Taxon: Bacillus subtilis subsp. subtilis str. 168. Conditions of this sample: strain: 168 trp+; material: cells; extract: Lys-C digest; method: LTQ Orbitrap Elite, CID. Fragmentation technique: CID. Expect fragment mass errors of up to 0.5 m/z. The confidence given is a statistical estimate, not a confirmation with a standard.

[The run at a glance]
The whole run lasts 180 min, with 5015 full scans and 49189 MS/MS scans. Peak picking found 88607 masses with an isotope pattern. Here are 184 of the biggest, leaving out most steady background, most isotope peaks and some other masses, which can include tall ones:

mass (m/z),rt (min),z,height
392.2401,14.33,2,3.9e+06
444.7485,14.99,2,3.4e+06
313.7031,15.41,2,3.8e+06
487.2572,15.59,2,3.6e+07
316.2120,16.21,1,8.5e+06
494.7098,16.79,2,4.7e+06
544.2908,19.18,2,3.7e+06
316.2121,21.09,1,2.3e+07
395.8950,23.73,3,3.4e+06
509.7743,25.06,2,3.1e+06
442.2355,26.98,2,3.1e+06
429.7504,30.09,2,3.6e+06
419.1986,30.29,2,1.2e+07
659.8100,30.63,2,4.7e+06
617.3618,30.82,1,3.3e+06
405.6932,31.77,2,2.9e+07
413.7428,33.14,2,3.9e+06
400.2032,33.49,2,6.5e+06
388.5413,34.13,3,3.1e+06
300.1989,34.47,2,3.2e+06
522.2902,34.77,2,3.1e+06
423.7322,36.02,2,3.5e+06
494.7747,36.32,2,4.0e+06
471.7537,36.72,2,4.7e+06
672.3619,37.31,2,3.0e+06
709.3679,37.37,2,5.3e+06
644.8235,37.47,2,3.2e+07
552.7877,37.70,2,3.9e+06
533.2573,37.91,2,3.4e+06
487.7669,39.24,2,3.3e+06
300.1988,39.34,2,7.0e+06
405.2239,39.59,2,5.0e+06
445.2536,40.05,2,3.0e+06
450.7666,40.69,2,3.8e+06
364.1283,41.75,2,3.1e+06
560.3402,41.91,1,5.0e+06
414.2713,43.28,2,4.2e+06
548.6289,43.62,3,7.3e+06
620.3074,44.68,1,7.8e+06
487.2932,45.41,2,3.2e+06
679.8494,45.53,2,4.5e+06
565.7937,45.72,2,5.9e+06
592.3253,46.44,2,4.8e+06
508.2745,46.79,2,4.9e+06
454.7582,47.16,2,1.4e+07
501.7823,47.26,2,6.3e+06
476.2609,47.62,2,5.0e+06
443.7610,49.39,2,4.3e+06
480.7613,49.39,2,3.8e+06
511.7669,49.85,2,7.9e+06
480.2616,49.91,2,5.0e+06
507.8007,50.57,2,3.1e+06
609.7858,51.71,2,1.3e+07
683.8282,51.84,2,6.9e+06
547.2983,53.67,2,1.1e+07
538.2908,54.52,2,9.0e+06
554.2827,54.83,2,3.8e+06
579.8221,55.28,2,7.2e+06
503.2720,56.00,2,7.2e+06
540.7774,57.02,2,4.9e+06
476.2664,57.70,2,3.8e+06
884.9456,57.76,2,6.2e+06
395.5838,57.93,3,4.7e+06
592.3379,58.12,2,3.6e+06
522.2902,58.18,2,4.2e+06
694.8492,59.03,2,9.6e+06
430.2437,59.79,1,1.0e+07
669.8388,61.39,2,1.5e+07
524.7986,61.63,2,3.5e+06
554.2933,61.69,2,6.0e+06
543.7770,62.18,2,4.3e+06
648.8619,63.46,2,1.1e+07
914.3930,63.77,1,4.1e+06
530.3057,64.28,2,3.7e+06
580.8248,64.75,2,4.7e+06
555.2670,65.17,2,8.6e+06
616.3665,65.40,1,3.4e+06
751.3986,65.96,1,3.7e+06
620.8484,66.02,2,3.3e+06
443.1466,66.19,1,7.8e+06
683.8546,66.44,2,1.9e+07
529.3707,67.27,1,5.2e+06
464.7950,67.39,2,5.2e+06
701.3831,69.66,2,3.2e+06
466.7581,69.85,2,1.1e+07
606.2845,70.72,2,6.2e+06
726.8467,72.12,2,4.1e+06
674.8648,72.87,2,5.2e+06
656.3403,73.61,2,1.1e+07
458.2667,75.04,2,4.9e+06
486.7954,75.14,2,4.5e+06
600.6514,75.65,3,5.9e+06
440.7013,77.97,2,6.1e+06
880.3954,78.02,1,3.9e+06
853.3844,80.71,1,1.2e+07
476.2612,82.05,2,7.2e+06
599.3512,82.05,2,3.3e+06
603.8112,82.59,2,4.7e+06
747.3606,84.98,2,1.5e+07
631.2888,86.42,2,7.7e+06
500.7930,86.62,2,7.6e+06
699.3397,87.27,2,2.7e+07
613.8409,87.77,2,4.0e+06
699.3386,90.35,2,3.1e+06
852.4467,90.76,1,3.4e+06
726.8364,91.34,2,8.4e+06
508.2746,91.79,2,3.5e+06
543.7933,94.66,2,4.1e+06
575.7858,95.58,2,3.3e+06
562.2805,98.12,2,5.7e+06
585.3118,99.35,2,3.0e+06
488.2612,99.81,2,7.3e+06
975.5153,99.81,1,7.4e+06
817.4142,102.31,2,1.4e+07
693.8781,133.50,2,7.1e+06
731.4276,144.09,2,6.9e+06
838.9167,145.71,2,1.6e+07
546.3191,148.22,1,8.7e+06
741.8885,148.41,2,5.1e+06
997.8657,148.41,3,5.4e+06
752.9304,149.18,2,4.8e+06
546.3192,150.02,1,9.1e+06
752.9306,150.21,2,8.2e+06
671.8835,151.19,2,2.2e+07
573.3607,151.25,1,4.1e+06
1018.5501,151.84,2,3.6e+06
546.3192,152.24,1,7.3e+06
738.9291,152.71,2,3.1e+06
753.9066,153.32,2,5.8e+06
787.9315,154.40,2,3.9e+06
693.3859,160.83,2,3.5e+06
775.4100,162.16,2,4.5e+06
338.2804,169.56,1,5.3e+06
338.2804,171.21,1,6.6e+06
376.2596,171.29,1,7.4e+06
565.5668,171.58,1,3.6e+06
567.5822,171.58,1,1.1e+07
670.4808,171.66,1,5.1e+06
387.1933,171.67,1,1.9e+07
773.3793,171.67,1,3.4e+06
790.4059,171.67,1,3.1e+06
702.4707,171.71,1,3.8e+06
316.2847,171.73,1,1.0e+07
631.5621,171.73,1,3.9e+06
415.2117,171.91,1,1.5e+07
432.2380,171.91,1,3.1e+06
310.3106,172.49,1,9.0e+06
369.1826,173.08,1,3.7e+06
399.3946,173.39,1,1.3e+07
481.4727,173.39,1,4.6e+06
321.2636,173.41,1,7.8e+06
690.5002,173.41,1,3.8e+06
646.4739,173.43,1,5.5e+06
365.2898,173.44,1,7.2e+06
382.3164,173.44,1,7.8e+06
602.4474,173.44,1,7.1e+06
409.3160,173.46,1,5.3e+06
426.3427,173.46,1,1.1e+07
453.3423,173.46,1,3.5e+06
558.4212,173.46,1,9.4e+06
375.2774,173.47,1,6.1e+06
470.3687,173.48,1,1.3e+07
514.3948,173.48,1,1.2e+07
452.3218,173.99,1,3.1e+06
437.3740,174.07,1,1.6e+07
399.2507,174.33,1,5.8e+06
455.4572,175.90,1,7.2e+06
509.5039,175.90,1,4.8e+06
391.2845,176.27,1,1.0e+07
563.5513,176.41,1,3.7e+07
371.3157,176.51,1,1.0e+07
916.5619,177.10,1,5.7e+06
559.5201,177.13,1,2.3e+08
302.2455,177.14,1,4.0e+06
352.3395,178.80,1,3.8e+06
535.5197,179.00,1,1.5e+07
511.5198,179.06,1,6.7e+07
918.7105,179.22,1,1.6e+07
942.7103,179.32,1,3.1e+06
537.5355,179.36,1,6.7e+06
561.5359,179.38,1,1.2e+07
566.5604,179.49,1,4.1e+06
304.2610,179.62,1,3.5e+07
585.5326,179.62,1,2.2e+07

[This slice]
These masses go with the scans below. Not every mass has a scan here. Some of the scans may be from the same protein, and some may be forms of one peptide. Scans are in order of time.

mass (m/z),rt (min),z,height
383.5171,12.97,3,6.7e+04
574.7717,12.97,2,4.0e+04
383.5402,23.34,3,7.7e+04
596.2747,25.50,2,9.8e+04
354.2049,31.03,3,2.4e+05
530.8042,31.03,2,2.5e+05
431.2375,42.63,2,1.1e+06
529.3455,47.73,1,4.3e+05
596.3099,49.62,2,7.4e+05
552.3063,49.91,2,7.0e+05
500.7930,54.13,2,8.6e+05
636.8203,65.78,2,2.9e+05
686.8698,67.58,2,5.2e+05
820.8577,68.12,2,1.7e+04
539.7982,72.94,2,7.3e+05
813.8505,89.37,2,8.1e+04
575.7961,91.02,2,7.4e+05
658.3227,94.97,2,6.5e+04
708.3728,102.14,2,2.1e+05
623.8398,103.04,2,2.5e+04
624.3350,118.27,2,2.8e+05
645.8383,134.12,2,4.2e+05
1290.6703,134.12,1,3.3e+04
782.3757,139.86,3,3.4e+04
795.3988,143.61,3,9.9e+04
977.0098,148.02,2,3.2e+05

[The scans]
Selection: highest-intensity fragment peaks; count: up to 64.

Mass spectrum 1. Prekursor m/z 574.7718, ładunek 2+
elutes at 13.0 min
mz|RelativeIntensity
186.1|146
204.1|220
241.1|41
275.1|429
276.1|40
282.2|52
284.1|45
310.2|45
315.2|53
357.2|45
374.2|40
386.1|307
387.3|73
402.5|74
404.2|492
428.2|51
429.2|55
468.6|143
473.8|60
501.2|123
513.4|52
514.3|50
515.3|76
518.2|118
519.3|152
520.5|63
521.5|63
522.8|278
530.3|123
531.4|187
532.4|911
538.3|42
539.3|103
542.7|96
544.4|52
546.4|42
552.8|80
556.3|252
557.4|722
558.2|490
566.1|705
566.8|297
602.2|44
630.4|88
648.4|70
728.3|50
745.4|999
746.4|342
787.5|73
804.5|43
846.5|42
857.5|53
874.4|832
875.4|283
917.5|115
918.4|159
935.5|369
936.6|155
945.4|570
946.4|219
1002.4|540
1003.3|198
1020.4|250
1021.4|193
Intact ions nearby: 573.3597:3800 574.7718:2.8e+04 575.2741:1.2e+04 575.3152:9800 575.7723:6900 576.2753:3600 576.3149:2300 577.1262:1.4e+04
Leading candidate: NVMREDEAGK, probability 0.99
Annotated peaks: y2 = 204.1, y3 = 275.1, y4 = 404.2, y5 = 519.3, y6 = 648.4, y7 = 804.5, y8 = 935.5, y8^2 = 468.6, y9^2 = 518.2, b4 = 501.2, b5 = 630.4, b6 = 745.4, b7 = 874.4, b8 = 945.4, b9 = 1002.4, y7-NH3 = 787.5, y8-NH3 = 918.4, b6-NH3 = 728.3, a7 = 846.5, a2 or y2-H2O = 186.1, y8-H2O or a8 = 917.5, p-H2O^2 = 566.1, b6 isotope = 746.4, b7 isotope = 875.4, y8 isotope = 936.6, b8 isotope = 946.4, b9 isotope = 1003.3

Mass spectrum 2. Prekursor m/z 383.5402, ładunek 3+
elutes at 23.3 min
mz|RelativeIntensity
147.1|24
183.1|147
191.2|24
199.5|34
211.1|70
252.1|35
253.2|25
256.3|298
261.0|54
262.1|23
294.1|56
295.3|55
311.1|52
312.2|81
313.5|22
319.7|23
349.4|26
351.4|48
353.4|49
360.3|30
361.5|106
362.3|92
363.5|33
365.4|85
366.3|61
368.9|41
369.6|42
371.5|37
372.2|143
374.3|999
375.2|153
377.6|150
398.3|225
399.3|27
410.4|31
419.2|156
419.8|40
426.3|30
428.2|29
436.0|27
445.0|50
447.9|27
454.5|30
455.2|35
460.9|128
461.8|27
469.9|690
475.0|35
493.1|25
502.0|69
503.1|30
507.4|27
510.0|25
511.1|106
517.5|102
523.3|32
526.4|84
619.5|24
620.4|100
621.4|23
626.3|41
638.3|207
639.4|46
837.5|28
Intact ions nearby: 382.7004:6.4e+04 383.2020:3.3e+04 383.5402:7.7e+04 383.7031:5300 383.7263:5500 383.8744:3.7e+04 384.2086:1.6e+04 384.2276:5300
Leading candidate: PLTPNDIHNK, probability 0.99
Annotated peaks: y1 = 147.1, y2 = 261.0, y3 = 398.3, y4 = 511.1, y4^2 = 256.3, y5 = 626.3, y7 = 837.5, y7^2 = 419.2, y8^2 = 469.9, y9^2 = 526.4, b2 = 211.1, b3 = 312.2, b5 = 523.3, b6 = 638.3, y8-H2O^2 = 460.9, b3-H2O = 294.1, b6-H2O = 620.4, a2 = 183.1, p-H2O^3 = 377.6, y3 isotope = 399.3, b6-H2O isotope = 621.4, b6 isotope = 639.4

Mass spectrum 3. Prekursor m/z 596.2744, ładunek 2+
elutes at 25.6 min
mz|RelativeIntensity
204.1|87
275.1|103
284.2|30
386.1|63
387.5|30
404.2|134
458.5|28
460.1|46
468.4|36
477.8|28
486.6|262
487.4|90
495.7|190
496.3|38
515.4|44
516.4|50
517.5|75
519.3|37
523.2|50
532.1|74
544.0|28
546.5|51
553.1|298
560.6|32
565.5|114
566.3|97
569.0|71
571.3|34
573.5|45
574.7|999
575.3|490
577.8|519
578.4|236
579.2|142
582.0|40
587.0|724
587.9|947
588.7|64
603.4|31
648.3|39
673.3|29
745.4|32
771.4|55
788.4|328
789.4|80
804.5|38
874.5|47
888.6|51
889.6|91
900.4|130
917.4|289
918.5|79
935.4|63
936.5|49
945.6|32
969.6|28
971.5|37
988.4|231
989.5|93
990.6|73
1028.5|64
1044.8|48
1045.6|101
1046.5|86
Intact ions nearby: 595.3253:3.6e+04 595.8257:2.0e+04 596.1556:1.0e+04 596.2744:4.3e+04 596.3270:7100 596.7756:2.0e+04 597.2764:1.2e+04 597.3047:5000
Relative to scan 1, this peptide measures about 43.01 Da heavier. Shared peaks include that scan's y2, y3, y4, y5, y6, y7, y8 and y8^2. Moved by the same mass: scan 1's b5 to 673.3, b6 to 788.4, b7 to 917.4, b8 to 988.4.
Leading candidate: (carb)-NVMREDEAGK, probability 0.85 / other, probability 0.15
Annotated peaks: y2 = 204.1, y3 = 275.1, y4 = 404.2, y5 = 519.3, y6 = 648.3, y7 = 804.5, y8 = 935.4, y8^2 = 468.4, b5 = 673.3, b6 = 788.4, b7 = 917.4, b8 = 988.4, b7-NH3 = 900.4, b8-NH3 = 971.5, b9-NH3 = 1028.5, p-H2O^2 = 587.0, b6 isotope = 789.4, b8 isotope = 989.5

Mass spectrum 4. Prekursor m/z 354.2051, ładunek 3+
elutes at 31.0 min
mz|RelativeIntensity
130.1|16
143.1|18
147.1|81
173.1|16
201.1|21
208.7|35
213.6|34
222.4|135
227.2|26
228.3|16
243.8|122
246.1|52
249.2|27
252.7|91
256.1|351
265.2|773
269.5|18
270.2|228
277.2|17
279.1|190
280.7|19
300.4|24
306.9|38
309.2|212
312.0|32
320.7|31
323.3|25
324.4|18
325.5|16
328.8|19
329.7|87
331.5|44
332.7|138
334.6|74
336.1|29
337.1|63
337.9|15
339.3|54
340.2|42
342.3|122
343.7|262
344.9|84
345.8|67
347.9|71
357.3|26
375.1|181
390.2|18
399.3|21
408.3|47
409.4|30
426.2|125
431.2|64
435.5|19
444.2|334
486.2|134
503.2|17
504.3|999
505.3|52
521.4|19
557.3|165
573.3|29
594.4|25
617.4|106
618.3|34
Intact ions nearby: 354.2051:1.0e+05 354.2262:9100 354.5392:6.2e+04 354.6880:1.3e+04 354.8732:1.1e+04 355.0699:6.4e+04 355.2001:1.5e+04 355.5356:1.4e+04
Leading candidate: SRISIEEVK, probability 0.99
Annotated peaks: y1 = 147.1, y2 = 246.1, y3 = 375.1, y4 = 504.3, y4^2 = 252.7, y5 = 617.4, y5^2 = 309.2, b4 = 444.2, b5 = 557.3, b5^2 = 279.1, b7^2 = 408.3, y4-H2O = 486.2, y4-H2O^2 = 243.8, b4-H2O = 426.2, b5-H2O^2 = 270.2, b6^2 or y6-H2O^2 = 343.7, y4 isotope = 505.3, y5 isotope = 618.3

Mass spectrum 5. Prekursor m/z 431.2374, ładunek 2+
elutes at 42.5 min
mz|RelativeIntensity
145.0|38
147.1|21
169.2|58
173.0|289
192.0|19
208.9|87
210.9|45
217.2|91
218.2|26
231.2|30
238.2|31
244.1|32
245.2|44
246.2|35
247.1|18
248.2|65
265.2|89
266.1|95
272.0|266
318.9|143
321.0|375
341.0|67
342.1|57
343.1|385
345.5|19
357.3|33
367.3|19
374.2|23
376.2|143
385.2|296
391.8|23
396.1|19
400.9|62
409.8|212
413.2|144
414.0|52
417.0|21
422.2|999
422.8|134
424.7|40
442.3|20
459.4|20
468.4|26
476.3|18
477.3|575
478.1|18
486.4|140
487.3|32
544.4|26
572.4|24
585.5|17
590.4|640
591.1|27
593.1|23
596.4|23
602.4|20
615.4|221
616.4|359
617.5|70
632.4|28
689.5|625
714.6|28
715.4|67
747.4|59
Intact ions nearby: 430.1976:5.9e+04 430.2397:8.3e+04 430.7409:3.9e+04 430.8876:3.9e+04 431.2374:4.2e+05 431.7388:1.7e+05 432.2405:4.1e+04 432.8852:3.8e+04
Leading candidate: unknown

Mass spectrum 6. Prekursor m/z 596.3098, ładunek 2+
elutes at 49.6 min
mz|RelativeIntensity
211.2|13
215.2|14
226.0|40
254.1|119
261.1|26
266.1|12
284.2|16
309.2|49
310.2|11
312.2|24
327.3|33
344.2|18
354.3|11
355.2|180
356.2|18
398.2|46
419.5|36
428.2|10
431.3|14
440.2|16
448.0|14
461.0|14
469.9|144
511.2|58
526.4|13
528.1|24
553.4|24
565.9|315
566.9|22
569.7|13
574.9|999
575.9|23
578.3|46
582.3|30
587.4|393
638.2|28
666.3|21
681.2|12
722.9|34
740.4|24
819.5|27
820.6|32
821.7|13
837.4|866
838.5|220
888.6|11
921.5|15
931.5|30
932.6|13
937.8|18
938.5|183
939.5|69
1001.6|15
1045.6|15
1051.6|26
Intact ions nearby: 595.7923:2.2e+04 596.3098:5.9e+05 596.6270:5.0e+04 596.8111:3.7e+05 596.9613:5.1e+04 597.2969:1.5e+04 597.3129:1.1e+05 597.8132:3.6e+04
Compared with scan 2, this peptide measures about 43.01 Da heavier. The peaks in common include scan 2's y2, y3, y4, y7 and y8^2. Moved by the same mass: that scan's b2 to 254.1, b3 to 355.2.
Leading candidate: (carb)-PLTPNDIHNK, probability 0.85 / other, probability 0.15
Annotated peaks: y2 = 261.1, y3 = 398.2, y4 = 511.2, y6 = 740.4, y7 = 837.4, y8 = 938.5, y8^2 = 469.9, y9 = 1051.6, b2 = 254.1, b3 = 355.2, b8 = 931.5, a2 = 226.0, a3 = 327.3, p-H2O^2 = 587.4, b3 isotope = 356.2, y7 isotope = 838.5, b8 isotope = 932.6, y8 isotope = 939.5

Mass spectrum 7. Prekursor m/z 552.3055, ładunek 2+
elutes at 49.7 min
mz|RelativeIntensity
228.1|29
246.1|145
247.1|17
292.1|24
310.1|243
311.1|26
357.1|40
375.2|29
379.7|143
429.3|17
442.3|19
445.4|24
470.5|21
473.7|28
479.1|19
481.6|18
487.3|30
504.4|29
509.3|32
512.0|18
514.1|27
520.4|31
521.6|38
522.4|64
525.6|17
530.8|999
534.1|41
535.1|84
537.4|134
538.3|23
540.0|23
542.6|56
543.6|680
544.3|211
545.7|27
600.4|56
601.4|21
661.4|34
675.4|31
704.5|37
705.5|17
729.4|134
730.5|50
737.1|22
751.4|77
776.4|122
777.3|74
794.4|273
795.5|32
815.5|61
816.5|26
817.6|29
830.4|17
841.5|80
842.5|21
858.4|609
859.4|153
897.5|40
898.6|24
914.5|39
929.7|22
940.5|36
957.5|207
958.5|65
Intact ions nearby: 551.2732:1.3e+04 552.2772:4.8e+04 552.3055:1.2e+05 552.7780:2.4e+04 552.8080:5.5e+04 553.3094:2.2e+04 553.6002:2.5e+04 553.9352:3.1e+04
Compared with scan 4, this peptide measures about 43.00 Da heavier. Shared peaks include scan 4's y2, y3 and y4. Moved by the same mass: that scan's b5 to 600.4.
Leading candidate: (carb)-SRISIEEVK, probability 0.80 / other, probability 0.20
Annotated peaks: y2 = 246.1, y3 = 375.2, y4 = 504.4, y6 = 704.5, y7 = 817.6, b5 = 600.4, b6 = 729.4, b7 = 858.4, b8 = 957.5, y2-H2O = 228.1, b7-NH3 = 841.5, b8-NH3 = 940.5, p-H2O^2 = 543.6, p-NH3^2 = 544.3, b5 isotope = 601.4, y6 isotope = 705.5, b6 isotope = 730.5, b7-NH3 isotope = 842.5, b7 isotope = 859.4, b8 isotope = 958.5

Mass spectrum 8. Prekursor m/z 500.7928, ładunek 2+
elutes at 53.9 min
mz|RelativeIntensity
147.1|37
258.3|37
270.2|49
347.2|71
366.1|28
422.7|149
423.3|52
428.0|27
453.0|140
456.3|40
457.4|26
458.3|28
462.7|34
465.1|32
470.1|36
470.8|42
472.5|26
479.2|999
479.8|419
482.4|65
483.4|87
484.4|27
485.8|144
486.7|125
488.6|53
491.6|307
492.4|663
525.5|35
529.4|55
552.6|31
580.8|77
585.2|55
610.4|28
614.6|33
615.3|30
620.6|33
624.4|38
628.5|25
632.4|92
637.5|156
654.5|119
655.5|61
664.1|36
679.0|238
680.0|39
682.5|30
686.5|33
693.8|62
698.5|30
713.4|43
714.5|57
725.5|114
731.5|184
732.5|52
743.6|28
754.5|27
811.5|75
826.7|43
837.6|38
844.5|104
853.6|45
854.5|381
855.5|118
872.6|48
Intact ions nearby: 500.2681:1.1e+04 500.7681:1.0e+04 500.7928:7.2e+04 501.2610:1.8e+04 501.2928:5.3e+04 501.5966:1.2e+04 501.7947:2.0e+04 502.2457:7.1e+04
Leading candidate: (carb)-LIVREAEK, probability 0.85 / other, probability 0.15
Annotated peaks: y1 = 147.1, y3 = 347.2, y5 = 632.4, y6 = 731.5, y7 = 844.5, y7^2 = 422.7, b2 = 270.2, b4 = 525.5, b5 = 654.5, b6 = 725.5, b7 = 854.5, y2-H2O = 258.3, y4-H2O = 458.3, y6-H2O = 713.4, y6-NH3 = 714.5, b5-NH3 = 637.5, p-H2O^2 = 491.6, b5 isotope = 655.5, y6 isotope = 732.5, b7 isotope = 855.5

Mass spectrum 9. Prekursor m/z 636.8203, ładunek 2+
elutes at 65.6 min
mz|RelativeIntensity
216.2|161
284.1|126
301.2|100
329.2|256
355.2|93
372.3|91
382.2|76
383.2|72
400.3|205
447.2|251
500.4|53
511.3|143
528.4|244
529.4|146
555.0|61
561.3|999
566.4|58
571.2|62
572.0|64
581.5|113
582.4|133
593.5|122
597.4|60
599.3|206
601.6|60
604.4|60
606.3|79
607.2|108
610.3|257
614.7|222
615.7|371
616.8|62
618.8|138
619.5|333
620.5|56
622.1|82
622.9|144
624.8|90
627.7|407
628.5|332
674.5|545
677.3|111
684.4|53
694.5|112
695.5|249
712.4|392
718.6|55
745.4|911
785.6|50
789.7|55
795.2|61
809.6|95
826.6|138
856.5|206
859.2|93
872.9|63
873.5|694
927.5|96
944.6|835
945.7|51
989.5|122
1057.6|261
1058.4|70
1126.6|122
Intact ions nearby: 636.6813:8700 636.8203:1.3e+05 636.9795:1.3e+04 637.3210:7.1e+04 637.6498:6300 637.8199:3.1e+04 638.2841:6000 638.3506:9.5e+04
Leading candidate: TNLAQALNYHQ, probability 0.99
Annotated peaks: y2 = 284.1, y3 = 447.2, y4 = 561.3, y5 = 674.5, y6 = 745.4, y7 = 873.5, y8 = 944.6, y9 = 1057.6, b2 = 216.2, b3 = 329.2, b4 = 400.3, b5 = 528.4, b6 = 599.3, b7 = 712.4, b8 = 826.6, b9 = 989.5, b10 = 1126.6, b4-H2O = 382.2, b5-NH3 = 511.3, b7-H2O = 694.5, a3 = 301.2, a4 = 372.3, a5 = 500.4, a7 = 684.4, p-H2O^2 = 627.7, y8 isotope = 945.7, y9 isotope = 1058.4

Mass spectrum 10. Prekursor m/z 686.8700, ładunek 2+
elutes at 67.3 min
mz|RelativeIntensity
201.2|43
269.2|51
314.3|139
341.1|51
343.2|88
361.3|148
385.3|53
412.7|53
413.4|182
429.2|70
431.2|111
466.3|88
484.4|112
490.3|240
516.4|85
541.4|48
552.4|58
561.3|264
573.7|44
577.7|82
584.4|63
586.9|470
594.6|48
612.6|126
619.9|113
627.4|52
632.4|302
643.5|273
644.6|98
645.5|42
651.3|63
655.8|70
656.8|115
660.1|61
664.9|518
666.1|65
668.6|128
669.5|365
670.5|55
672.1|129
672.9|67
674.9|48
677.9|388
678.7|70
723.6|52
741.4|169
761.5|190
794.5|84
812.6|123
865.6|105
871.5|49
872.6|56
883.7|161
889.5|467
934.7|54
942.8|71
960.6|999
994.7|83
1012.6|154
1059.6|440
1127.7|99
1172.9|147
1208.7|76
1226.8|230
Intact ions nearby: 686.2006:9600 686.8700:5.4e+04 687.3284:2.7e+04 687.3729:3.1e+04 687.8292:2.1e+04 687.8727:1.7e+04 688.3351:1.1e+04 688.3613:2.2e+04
Leading candidate: SILVAQEAAEDVK, probability 0.99
Annotated peaks: y3 = 361.3, y4 = 490.3, y5 = 561.3, y6 = 632.4, y7 = 761.5, y8 = 889.5, y9 = 960.6, y10 = 1059.6, y11 = 1172.9, y11^2 = 586.9, y12^2 = 643.5, b2 = 201.2, b3 = 314.3, b4 = 413.4, b5 = 484.4, b6 = 612.6, b7 = 741.4, b8 = 812.6, b9 = 883.7, b10 = 1012.6, b11 = 1127.7, b12 = 1226.8, y8-H2O = 871.5, y8-NH3 = 872.6, b5-H2O = 466.3, b6-H2O = 594.6, b8-H2O = 794.5, b9-H2O = 865.6, b10-H2O = 994.7, b12-H2O = 1208.7, a4 = 385.3, a6 = 584.4, p-H2O^2 = 677.9

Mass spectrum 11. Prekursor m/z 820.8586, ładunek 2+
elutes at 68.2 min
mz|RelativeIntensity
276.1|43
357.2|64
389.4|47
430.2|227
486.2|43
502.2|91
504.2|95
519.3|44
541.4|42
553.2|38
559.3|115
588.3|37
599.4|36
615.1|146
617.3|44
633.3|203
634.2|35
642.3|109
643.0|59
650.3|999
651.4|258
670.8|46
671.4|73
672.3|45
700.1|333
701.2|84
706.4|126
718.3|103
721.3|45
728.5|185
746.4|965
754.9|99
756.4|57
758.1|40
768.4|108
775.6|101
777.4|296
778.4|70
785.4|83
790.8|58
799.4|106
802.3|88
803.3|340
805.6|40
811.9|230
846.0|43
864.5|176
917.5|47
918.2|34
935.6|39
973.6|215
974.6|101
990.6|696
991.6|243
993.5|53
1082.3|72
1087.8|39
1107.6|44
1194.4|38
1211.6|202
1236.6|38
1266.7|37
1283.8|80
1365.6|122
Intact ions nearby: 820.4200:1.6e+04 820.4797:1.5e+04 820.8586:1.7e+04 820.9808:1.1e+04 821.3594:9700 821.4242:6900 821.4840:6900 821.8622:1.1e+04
Leading candidate: (cam)-FAEENESAFEPGEK, probability 0.85 / other, probability 0.15
Annotated peaks: y4 = 430.2, y5 = 559.3, y6 = 706.4, y7^2 = 389.4, y9 = 993.5, y10 = 1107.6, y11 = 1236.6, b8 = 935.6, b9 = 1082.3, b10 = 1211.6, y5-H2O = 541.4, b8-H2O = 917.5, b10-NH3 = 1194.4, y7 or b6 = 777.4, y8 or b7 = 864.5, y12 or b12 = 1365.6, p-H2O^2 = 811.9

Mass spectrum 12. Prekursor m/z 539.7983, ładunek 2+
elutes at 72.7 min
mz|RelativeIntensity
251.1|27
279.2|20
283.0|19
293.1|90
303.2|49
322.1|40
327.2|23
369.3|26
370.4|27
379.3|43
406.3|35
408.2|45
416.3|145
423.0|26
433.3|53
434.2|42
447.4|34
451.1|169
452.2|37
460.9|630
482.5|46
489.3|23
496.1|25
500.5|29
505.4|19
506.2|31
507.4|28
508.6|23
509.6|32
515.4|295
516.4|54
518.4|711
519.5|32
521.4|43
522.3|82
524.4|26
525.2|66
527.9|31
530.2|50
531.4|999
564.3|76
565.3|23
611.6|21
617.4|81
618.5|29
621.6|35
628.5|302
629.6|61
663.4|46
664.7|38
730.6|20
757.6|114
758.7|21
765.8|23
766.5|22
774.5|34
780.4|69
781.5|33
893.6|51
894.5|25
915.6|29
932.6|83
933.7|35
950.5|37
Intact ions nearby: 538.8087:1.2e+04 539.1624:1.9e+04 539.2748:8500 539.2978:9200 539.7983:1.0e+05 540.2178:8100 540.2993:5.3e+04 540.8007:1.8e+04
Leading candidate: (carb)-DYEIVLRK, probability 0.85 / other, probability 0.15
Annotated peaks: y2 = 303.2, y3 = 416.3, y4 = 515.4, y5 = 628.5, y6 = 757.6, y7^2 = 460.9, b2 = 322.1, b3 = 451.1, b4 = 564.3, b5 = 663.4, b7 = 932.6, b3-H2O = 433.3, b7-NH3 = 915.6, b3 isotope = 452.2, y4 isotope = 516.4, b4 isotope = 565.3, y5 isotope = 629.6, y6 isotope = 758.7, b7 isotope = 933.7

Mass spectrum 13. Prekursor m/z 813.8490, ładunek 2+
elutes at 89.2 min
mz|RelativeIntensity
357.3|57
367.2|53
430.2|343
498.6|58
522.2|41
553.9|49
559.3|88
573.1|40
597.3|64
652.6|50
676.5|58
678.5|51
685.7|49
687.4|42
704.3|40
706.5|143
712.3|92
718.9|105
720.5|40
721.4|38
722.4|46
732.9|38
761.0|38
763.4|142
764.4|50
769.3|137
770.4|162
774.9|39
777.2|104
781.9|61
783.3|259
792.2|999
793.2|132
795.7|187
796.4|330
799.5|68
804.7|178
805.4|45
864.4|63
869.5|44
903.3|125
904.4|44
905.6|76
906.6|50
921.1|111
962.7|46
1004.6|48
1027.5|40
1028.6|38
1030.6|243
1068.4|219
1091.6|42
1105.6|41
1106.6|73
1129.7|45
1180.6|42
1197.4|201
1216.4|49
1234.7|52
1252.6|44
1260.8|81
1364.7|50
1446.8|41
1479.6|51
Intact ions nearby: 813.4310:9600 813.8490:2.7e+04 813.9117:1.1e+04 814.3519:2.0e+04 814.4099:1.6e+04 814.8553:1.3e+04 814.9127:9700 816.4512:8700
Compared with scan 11, the neutral mass is about 14.02 Da lighter. The peaks in common include that scan's y4, y5 and y6. Moved by the same mass: that scan's b9 to 1068.4, b10 to 1197.4.
Leading candidate: (carb)-FAEENESAFEPGEK, probability 0.85 / other, probability 0.15
Annotated peaks: y4 = 430.2, y5 = 559.3, y6 = 706.5, y7 = 777.2, y8 = 864.4, y13^2 = 718.9, b6 = 763.4, b9 = 1068.4, b10 = 1197.4, b8-H2O = 903.3, p-H2O^2 = 804.7, b6 isotope = 764.4

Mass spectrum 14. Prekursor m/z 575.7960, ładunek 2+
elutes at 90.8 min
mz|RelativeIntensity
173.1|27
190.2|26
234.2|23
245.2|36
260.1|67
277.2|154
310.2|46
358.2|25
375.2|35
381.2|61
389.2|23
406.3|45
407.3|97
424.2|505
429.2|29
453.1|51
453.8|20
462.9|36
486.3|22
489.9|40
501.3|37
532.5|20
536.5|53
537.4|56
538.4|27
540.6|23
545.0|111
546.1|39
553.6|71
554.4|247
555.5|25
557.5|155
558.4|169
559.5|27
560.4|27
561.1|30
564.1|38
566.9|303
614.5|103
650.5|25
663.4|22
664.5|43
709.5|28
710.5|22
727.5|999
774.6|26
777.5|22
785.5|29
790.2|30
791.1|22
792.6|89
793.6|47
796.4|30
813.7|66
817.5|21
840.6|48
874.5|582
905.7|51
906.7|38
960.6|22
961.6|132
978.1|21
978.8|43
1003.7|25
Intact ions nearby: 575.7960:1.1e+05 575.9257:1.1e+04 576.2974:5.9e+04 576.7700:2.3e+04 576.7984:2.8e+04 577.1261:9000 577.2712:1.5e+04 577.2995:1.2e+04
Leading candidate: not identified

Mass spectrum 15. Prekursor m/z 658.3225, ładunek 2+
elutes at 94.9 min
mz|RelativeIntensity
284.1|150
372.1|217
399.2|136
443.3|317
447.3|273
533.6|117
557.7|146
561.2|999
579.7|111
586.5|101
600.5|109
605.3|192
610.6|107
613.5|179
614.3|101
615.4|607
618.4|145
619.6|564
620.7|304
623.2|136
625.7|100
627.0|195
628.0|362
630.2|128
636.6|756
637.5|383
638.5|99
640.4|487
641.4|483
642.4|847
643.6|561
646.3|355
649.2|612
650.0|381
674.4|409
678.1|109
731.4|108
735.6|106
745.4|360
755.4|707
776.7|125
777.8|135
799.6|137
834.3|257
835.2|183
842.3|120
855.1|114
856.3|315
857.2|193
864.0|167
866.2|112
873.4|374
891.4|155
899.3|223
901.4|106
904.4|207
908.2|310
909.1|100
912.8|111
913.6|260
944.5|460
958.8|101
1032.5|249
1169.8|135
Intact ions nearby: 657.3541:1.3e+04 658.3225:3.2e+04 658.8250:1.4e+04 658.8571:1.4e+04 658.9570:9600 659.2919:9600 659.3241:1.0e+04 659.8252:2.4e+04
Against scan 9, this peptide measures about 43.00 Da heavier. The peaks in common include scan 9's y2, y3, y4, y5, y6, y7 and y8. Shifted by that mass: that scan's b3 to 372.1, b4 to 443.3, b6 to 642.4, b7 to 755.4, b9 to 1032.5.
Leading candidate: (carb)-TNLAQALNYHQ, probability 0.85 / other, probability 0.15
Annotated peaks: y2 = 284.1, y3 = 447.3, y4 = 561.2, y5 = 674.4, y6 = 745.4, y7 = 873.4, y8 = 944.5, y10^2 = 586.5, b3 = 372.1, b4 = 443.3, b6 = 642.4, b7 = 755.4, b9 = 1032.5, b10 = 1169.8, p-H2O^2 = 649.2

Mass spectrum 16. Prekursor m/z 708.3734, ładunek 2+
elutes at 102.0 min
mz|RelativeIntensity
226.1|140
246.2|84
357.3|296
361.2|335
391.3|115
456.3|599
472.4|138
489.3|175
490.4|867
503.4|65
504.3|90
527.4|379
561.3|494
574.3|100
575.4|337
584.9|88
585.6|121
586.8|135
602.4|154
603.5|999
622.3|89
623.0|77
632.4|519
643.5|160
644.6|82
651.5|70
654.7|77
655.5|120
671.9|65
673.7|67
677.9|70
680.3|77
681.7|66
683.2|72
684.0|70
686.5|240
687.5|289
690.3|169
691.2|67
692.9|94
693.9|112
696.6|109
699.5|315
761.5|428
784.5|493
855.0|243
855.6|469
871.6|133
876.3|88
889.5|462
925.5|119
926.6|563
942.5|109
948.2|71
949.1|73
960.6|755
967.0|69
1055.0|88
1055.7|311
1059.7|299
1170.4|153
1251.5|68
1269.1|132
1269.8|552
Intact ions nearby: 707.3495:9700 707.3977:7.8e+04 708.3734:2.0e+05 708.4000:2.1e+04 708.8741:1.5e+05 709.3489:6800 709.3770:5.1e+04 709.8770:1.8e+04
Relative to scan 10, this peptide measures about 43.01 Da heavier. Recurring here: scan 10's y5, y6, y7, y8, y9, y10, y11^2 and y12^2. Moved by the same mass: scan 10's b3 to 357.3, b4 to 456.3, b5 to 527.4, b6 to 655.5, b7 to 784.5.
Leading candidate: (carb)-SILVAQEAAEDVK, probability 0.90
Annotated peaks: y2 = 246.2, y3 = 361.2, y4 = 490.4, y5 = 561.3, y6 = 632.4, y7 = 761.5, y8 = 889.5, y9 = 960.6, y10 = 1059.7, y11^2 = 586.8, y12^2 = 643.5, b3 = 357.3, b4 = 456.3, b5 = 527.4, b6 = 655.5, b7 = 784.5, b8 = 855.6, b9 = 926.6, b10 = 1055.7, b12 = 1269.8, y8-H2O = 871.6, y9-H2O = 942.5, b2-H2O = 226.1, p-H2O^2 = 699.5

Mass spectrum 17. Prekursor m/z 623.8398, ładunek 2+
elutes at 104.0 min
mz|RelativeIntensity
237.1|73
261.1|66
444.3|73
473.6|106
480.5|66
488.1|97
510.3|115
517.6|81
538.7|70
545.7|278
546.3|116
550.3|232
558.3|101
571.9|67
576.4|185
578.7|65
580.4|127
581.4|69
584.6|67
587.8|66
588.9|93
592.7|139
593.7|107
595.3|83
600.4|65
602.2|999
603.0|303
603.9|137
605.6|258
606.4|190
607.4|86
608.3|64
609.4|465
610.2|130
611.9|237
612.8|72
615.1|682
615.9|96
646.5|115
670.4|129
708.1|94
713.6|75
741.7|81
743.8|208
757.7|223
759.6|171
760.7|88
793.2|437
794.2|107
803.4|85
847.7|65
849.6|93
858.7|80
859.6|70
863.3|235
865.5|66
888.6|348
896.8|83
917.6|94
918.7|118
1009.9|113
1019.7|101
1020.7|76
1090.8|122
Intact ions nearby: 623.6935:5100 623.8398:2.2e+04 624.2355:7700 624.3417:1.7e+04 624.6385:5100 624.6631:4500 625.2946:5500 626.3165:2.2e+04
Leading candidate: (carb)-IAMEIEELKK, probability 0.85 / other, probability 0.15
Annotated peaks: y4 = 517.6, y5 = 646.5, y6 = 759.6, y7 = 888.6, y8 = 1019.7, y8^2 = 510.3, y9 = 1090.8, b4 = 488.1, y6-H2O = 741.7, p-H2O^2 = 615.1, y6 isotope = 760.7, y8 isotope = 1020.7

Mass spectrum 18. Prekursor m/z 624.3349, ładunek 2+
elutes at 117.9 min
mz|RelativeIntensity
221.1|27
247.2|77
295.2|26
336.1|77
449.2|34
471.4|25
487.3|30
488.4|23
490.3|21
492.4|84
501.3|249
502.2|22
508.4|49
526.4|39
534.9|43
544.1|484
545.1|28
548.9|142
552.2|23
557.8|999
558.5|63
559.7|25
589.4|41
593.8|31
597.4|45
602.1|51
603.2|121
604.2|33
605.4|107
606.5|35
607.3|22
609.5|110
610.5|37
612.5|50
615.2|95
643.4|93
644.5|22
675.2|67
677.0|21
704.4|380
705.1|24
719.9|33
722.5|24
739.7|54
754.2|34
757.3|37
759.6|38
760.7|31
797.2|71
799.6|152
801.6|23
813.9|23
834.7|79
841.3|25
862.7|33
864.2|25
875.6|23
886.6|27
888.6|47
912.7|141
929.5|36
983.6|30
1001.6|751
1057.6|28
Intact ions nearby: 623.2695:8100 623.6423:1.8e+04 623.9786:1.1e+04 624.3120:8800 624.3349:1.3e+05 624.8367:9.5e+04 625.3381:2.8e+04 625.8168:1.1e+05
Leading candidate: DGYIRVPSILD, probability 0.99
Annotated peaks: y2 = 247.2, y5 = 544.1, y6 = 643.4, y7 = 799.6, y8 = 912.7, b3 = 336.1, b4 = 449.2, b5 = 605.4, b6 = 704.4, b7 = 801.6, b8 = 888.6, b9 = 1001.6, b9^2 = 501.3, y5-H2O = 526.4, y9-H2O = 1057.6, b9-H2O = 983.6, b9-H2O^2 = 492.4, b10-H2O^2 = 548.9, b10^2 or y10-H2O^2 = 557.8, p-H2O^2 = 615.2, y5 isotope = 545.1, b5 isotope = 606.5, y6 isotope = 644.5

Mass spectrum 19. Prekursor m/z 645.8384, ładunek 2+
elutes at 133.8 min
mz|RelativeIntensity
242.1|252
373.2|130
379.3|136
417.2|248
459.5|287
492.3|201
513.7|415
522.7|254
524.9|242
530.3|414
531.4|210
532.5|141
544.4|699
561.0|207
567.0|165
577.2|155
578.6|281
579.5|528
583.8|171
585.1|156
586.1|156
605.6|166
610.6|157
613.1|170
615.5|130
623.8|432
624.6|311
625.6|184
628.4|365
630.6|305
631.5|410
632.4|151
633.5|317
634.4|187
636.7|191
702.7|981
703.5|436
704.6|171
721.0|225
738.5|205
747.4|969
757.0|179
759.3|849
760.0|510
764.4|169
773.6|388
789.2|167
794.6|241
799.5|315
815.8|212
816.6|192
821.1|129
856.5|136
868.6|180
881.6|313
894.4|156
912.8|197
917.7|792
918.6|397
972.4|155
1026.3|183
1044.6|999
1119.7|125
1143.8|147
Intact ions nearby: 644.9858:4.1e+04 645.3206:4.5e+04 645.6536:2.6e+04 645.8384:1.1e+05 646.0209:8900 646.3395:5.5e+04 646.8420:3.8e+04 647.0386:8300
Compared with scan 18, this peptide measures about 43.01 Da heavier. Recurring here: that scan's y5, y7 and y8. Moved by the same mass: that scan's b3 to 379.3, b4 to 492.3, b6 to 747.4, b9 to 1044.6.
Leading candidate: (carb)-DGYIRVPSILD, probability 0.85 / other, probability 0.15
Annotated peaks: y5 = 544.4, y7 = 799.5, y8 = 912.8, y10^2 = 567.0, b3 = 379.3, b4 = 492.3, b6 = 747.4, b9 = 1044.6, b10^2 = 579.5, p-H2O^2 = 636.7

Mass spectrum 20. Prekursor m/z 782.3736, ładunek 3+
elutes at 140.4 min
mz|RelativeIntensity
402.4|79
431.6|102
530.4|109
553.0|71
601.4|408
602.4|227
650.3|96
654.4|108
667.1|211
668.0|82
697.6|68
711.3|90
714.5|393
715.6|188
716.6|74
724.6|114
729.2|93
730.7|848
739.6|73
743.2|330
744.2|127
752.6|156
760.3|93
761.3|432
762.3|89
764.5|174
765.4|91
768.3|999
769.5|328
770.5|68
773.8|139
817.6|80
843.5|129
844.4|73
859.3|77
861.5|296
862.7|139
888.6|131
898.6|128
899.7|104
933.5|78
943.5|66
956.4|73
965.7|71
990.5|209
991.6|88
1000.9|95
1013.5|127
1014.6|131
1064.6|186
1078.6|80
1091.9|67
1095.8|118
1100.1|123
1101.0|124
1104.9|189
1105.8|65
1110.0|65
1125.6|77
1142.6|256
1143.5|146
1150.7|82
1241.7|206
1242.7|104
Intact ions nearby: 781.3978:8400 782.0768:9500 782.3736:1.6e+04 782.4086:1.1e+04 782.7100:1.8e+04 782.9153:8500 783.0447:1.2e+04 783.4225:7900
Leading candidate: (carb)-SFRGYDEDEVNEFLAQVRK, probability 0.85 / other, probability 0.15
Annotated peaks: y3 = 402.4, y4 = 530.4, y5 = 601.4, y6 = 714.5, y7 = 861.5, y7^2 = 431.6, y9 = 1104.9, y9^2 = 553.0, y11^2 = 667.1, y12^2 = 724.6, b5 = 654.4, b7 = 898.6, b8 = 1013.5, b9 = 1142.6, b10 = 1241.7, b12^2 = 743.2, b18^2 = 1100.1, y6-NH3 = 697.6, b9-NH3 = 1125.6, y6 isotope = 715.6, y7 isotope = 862.7, y9 isotope = 1105.8, b9 isotope = 1143.5, b10 isotope = 1242.7

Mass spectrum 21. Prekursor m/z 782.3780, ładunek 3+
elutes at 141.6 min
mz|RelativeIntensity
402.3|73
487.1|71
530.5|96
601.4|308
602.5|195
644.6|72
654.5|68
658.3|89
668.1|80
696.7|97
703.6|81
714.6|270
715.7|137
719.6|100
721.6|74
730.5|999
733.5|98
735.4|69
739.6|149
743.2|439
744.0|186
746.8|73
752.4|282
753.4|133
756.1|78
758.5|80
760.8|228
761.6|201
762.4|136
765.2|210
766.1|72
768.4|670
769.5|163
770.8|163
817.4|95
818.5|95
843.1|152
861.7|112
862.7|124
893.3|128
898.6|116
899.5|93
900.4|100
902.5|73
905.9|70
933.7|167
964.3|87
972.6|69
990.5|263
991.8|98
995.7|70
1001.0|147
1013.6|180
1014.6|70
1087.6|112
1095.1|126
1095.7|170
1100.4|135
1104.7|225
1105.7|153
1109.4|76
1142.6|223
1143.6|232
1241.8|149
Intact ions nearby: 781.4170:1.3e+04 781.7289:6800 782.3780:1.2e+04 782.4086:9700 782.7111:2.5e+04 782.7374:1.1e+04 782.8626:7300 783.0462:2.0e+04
The same precursor as scan 20. Recurring here: scan 20's b10, b12^2, b18^2, y4, y5, y6, y7 and y9.
Leading candidate: (carb)-SFRGYDEDEVNEFLAQVRK, probability 0.80 / other, probability 0.20
Annotated peaks: y4 = 530.5, y5 = 601.4, y6 = 714.6, y7 = 861.7, y8 = 990.5, y9 = 1104.7, b5 = 654.5, b7 = 898.6, b8 = 1013.6, b9 = 1142.6, b10 = 1241.8, b12^2 = 743.2, b18^2 = 1100.4, b6-NH3 = 752.4, b8-H2O = 995.7, y6 isotope = 715.7, b6-NH3 isotope = 753.4, b8 isotope = 1014.6, y9 isotope = 1105.7

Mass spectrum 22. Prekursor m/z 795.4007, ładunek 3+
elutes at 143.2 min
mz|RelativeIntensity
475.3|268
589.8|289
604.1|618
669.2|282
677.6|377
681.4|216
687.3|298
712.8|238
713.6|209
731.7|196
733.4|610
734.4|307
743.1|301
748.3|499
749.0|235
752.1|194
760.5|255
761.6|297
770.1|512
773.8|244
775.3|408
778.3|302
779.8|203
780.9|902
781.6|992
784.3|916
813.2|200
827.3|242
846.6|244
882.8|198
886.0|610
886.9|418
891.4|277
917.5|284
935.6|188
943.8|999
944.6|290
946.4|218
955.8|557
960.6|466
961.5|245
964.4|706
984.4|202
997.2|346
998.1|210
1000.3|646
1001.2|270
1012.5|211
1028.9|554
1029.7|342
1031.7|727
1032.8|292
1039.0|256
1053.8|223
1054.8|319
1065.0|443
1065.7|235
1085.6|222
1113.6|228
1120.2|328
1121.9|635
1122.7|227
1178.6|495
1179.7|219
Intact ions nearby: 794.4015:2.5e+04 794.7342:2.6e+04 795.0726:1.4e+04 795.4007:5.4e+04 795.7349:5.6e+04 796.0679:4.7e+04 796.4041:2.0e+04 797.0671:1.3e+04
Leading candidate: (carb)-VNELDERIGHFANIEETLNK, probability 0.70 / other, probability 0.30
Annotated peaks: y4 = 475.3, y6 = 733.4, y7 = 846.6, y8 = 960.6, y9 = 1031.7, y10 = 1178.6, y10^2 = 589.8, y12^2 = 687.3, y15^2 = 886.0, y16^2 = 943.8, y17^2 = 1000.3, y18^2 = 1065.0, y19^2 = 1121.9, y19^3 = 748.3, b8 = 1012.5, b10^2 = 604.1, b11^2 = 677.6, b12^2 = 712.8, b13^2 = 770.1, b15^2 = 891.4, b16^2 = 955.8, b18-H2O^2 = 1053.8, y6 isotope = 734.4, y8 isotope = 961.5, y9 isotope = 1032.8, y10 isotope = 1179.7

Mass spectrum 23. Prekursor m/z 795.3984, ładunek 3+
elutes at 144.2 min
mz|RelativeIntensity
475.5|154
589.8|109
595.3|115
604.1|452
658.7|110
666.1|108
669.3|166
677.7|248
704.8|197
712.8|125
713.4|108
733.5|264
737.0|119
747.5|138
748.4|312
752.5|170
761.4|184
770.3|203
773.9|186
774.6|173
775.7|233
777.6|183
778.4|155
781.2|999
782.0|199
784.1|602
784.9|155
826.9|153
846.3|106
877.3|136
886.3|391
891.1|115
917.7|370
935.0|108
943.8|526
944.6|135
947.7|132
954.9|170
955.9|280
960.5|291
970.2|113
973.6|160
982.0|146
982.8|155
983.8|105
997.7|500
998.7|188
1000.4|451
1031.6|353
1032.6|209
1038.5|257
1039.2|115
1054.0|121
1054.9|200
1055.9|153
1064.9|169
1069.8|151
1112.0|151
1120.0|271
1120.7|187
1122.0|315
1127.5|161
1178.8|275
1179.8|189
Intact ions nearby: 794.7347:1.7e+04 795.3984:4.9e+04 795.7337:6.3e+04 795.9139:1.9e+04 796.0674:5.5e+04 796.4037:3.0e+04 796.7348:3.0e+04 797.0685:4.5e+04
Leading candidate: (carb)-VNELDERIGHFANIEETLNK, probability 0.70 / other, probability 0.30
Annotated peaks: y4 = 475.5, y6 = 733.5, y8 = 960.5, y9 = 1031.6, y10 = 1178.8, y11^2 = 658.7, y15^2 = 886.3, y16^2 = 943.8, y17^2 = 1000.4, y18^2 = 1064.9, y19^2 = 1122.0, y19^3 = 748.4, b10^2 = 604.1, b11^2 = 677.7, b13^2 = 770.3, b15^2 = 891.1, b16^2 = 955.9, y9 isotope = 1032.6, y10 isotope = 1179.8

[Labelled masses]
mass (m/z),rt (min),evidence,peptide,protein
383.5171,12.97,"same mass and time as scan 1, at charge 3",NVMREDEAGK,gatC
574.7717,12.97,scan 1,NVMREDEAGK,gatC
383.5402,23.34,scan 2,PLTPNDIHNK,divIVA
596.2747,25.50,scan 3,(carb)-NVMREDEAGK,gatC
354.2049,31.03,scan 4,SRISIEEVK,gatC
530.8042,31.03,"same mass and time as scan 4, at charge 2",SRISIEEVK,gatC
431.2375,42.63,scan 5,unlabelled,-
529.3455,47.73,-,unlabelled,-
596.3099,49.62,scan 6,(carb)-PLTPNDIHNK,divIVA
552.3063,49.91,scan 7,(carb)-SRISIEEVK (uncertain),"gatC, if the peptide is right"
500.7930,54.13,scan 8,(carb)-LIVREAEK,divIVA
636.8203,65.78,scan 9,TNLAQALNYHQ,rsbRB
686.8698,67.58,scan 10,SILVAQEAAEDVK,divIVA
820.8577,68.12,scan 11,(cam)-FAEENESAFEPGEK,rsbRB
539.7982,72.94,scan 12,(carb)-DYEIVLRK,divIVA
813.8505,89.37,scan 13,(carb)-FAEENESAFEPGEK,rsbRB
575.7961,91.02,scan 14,unlabelled,-
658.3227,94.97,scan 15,(carb)-TNLAQALNYHQ,rsbRB
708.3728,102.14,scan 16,(carb)-SILVAQEAAEDVK,divIVA
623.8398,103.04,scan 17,(carb)-IAMEIEELKK,divIVA
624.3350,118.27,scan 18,DGYIRVPSILD,gatC
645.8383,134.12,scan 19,(carb)-DGYIRVPSILD,gatC
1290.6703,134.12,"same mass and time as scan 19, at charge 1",(carb)-DGYIRVPSILD,gatC
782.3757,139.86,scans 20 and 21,(carb)-SFRGYDEDEVNEFLAQVRK,divIVA
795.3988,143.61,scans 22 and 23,(carb)-VNELDERIGHFANIEETLNK (uncertain),"divIVA, if the peptide is right"
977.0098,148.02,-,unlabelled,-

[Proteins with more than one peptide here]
- Scans 1, 3, 4, 18 and 19: 3 peptides of Glutamyl-tRNA(Gln) amidotransferase subunit C (gatC, O06492). These scans cover residues 2-10, 61-70 and 86-96 of its 96 residues. Scan 7 may belong here too.
- Scans 2, 6, 8, 10, 12, 16, 17 and 20: 6 peptides of Septum site-determining protein DivIVA (divIVA, P71021). These scans cover residues 2-11, 16-42, 70-82, 91-98 and 114-123 of its 164 residues. Scans 21, 22 and 23 may belong here too.
- Scans 9, 11, 13 and 15: 2 peptides of RsbT co-antagonist protein RsbRB (rsbRB, O34860). These scans cover residues 111-124 and 267-277 of its 277 residues.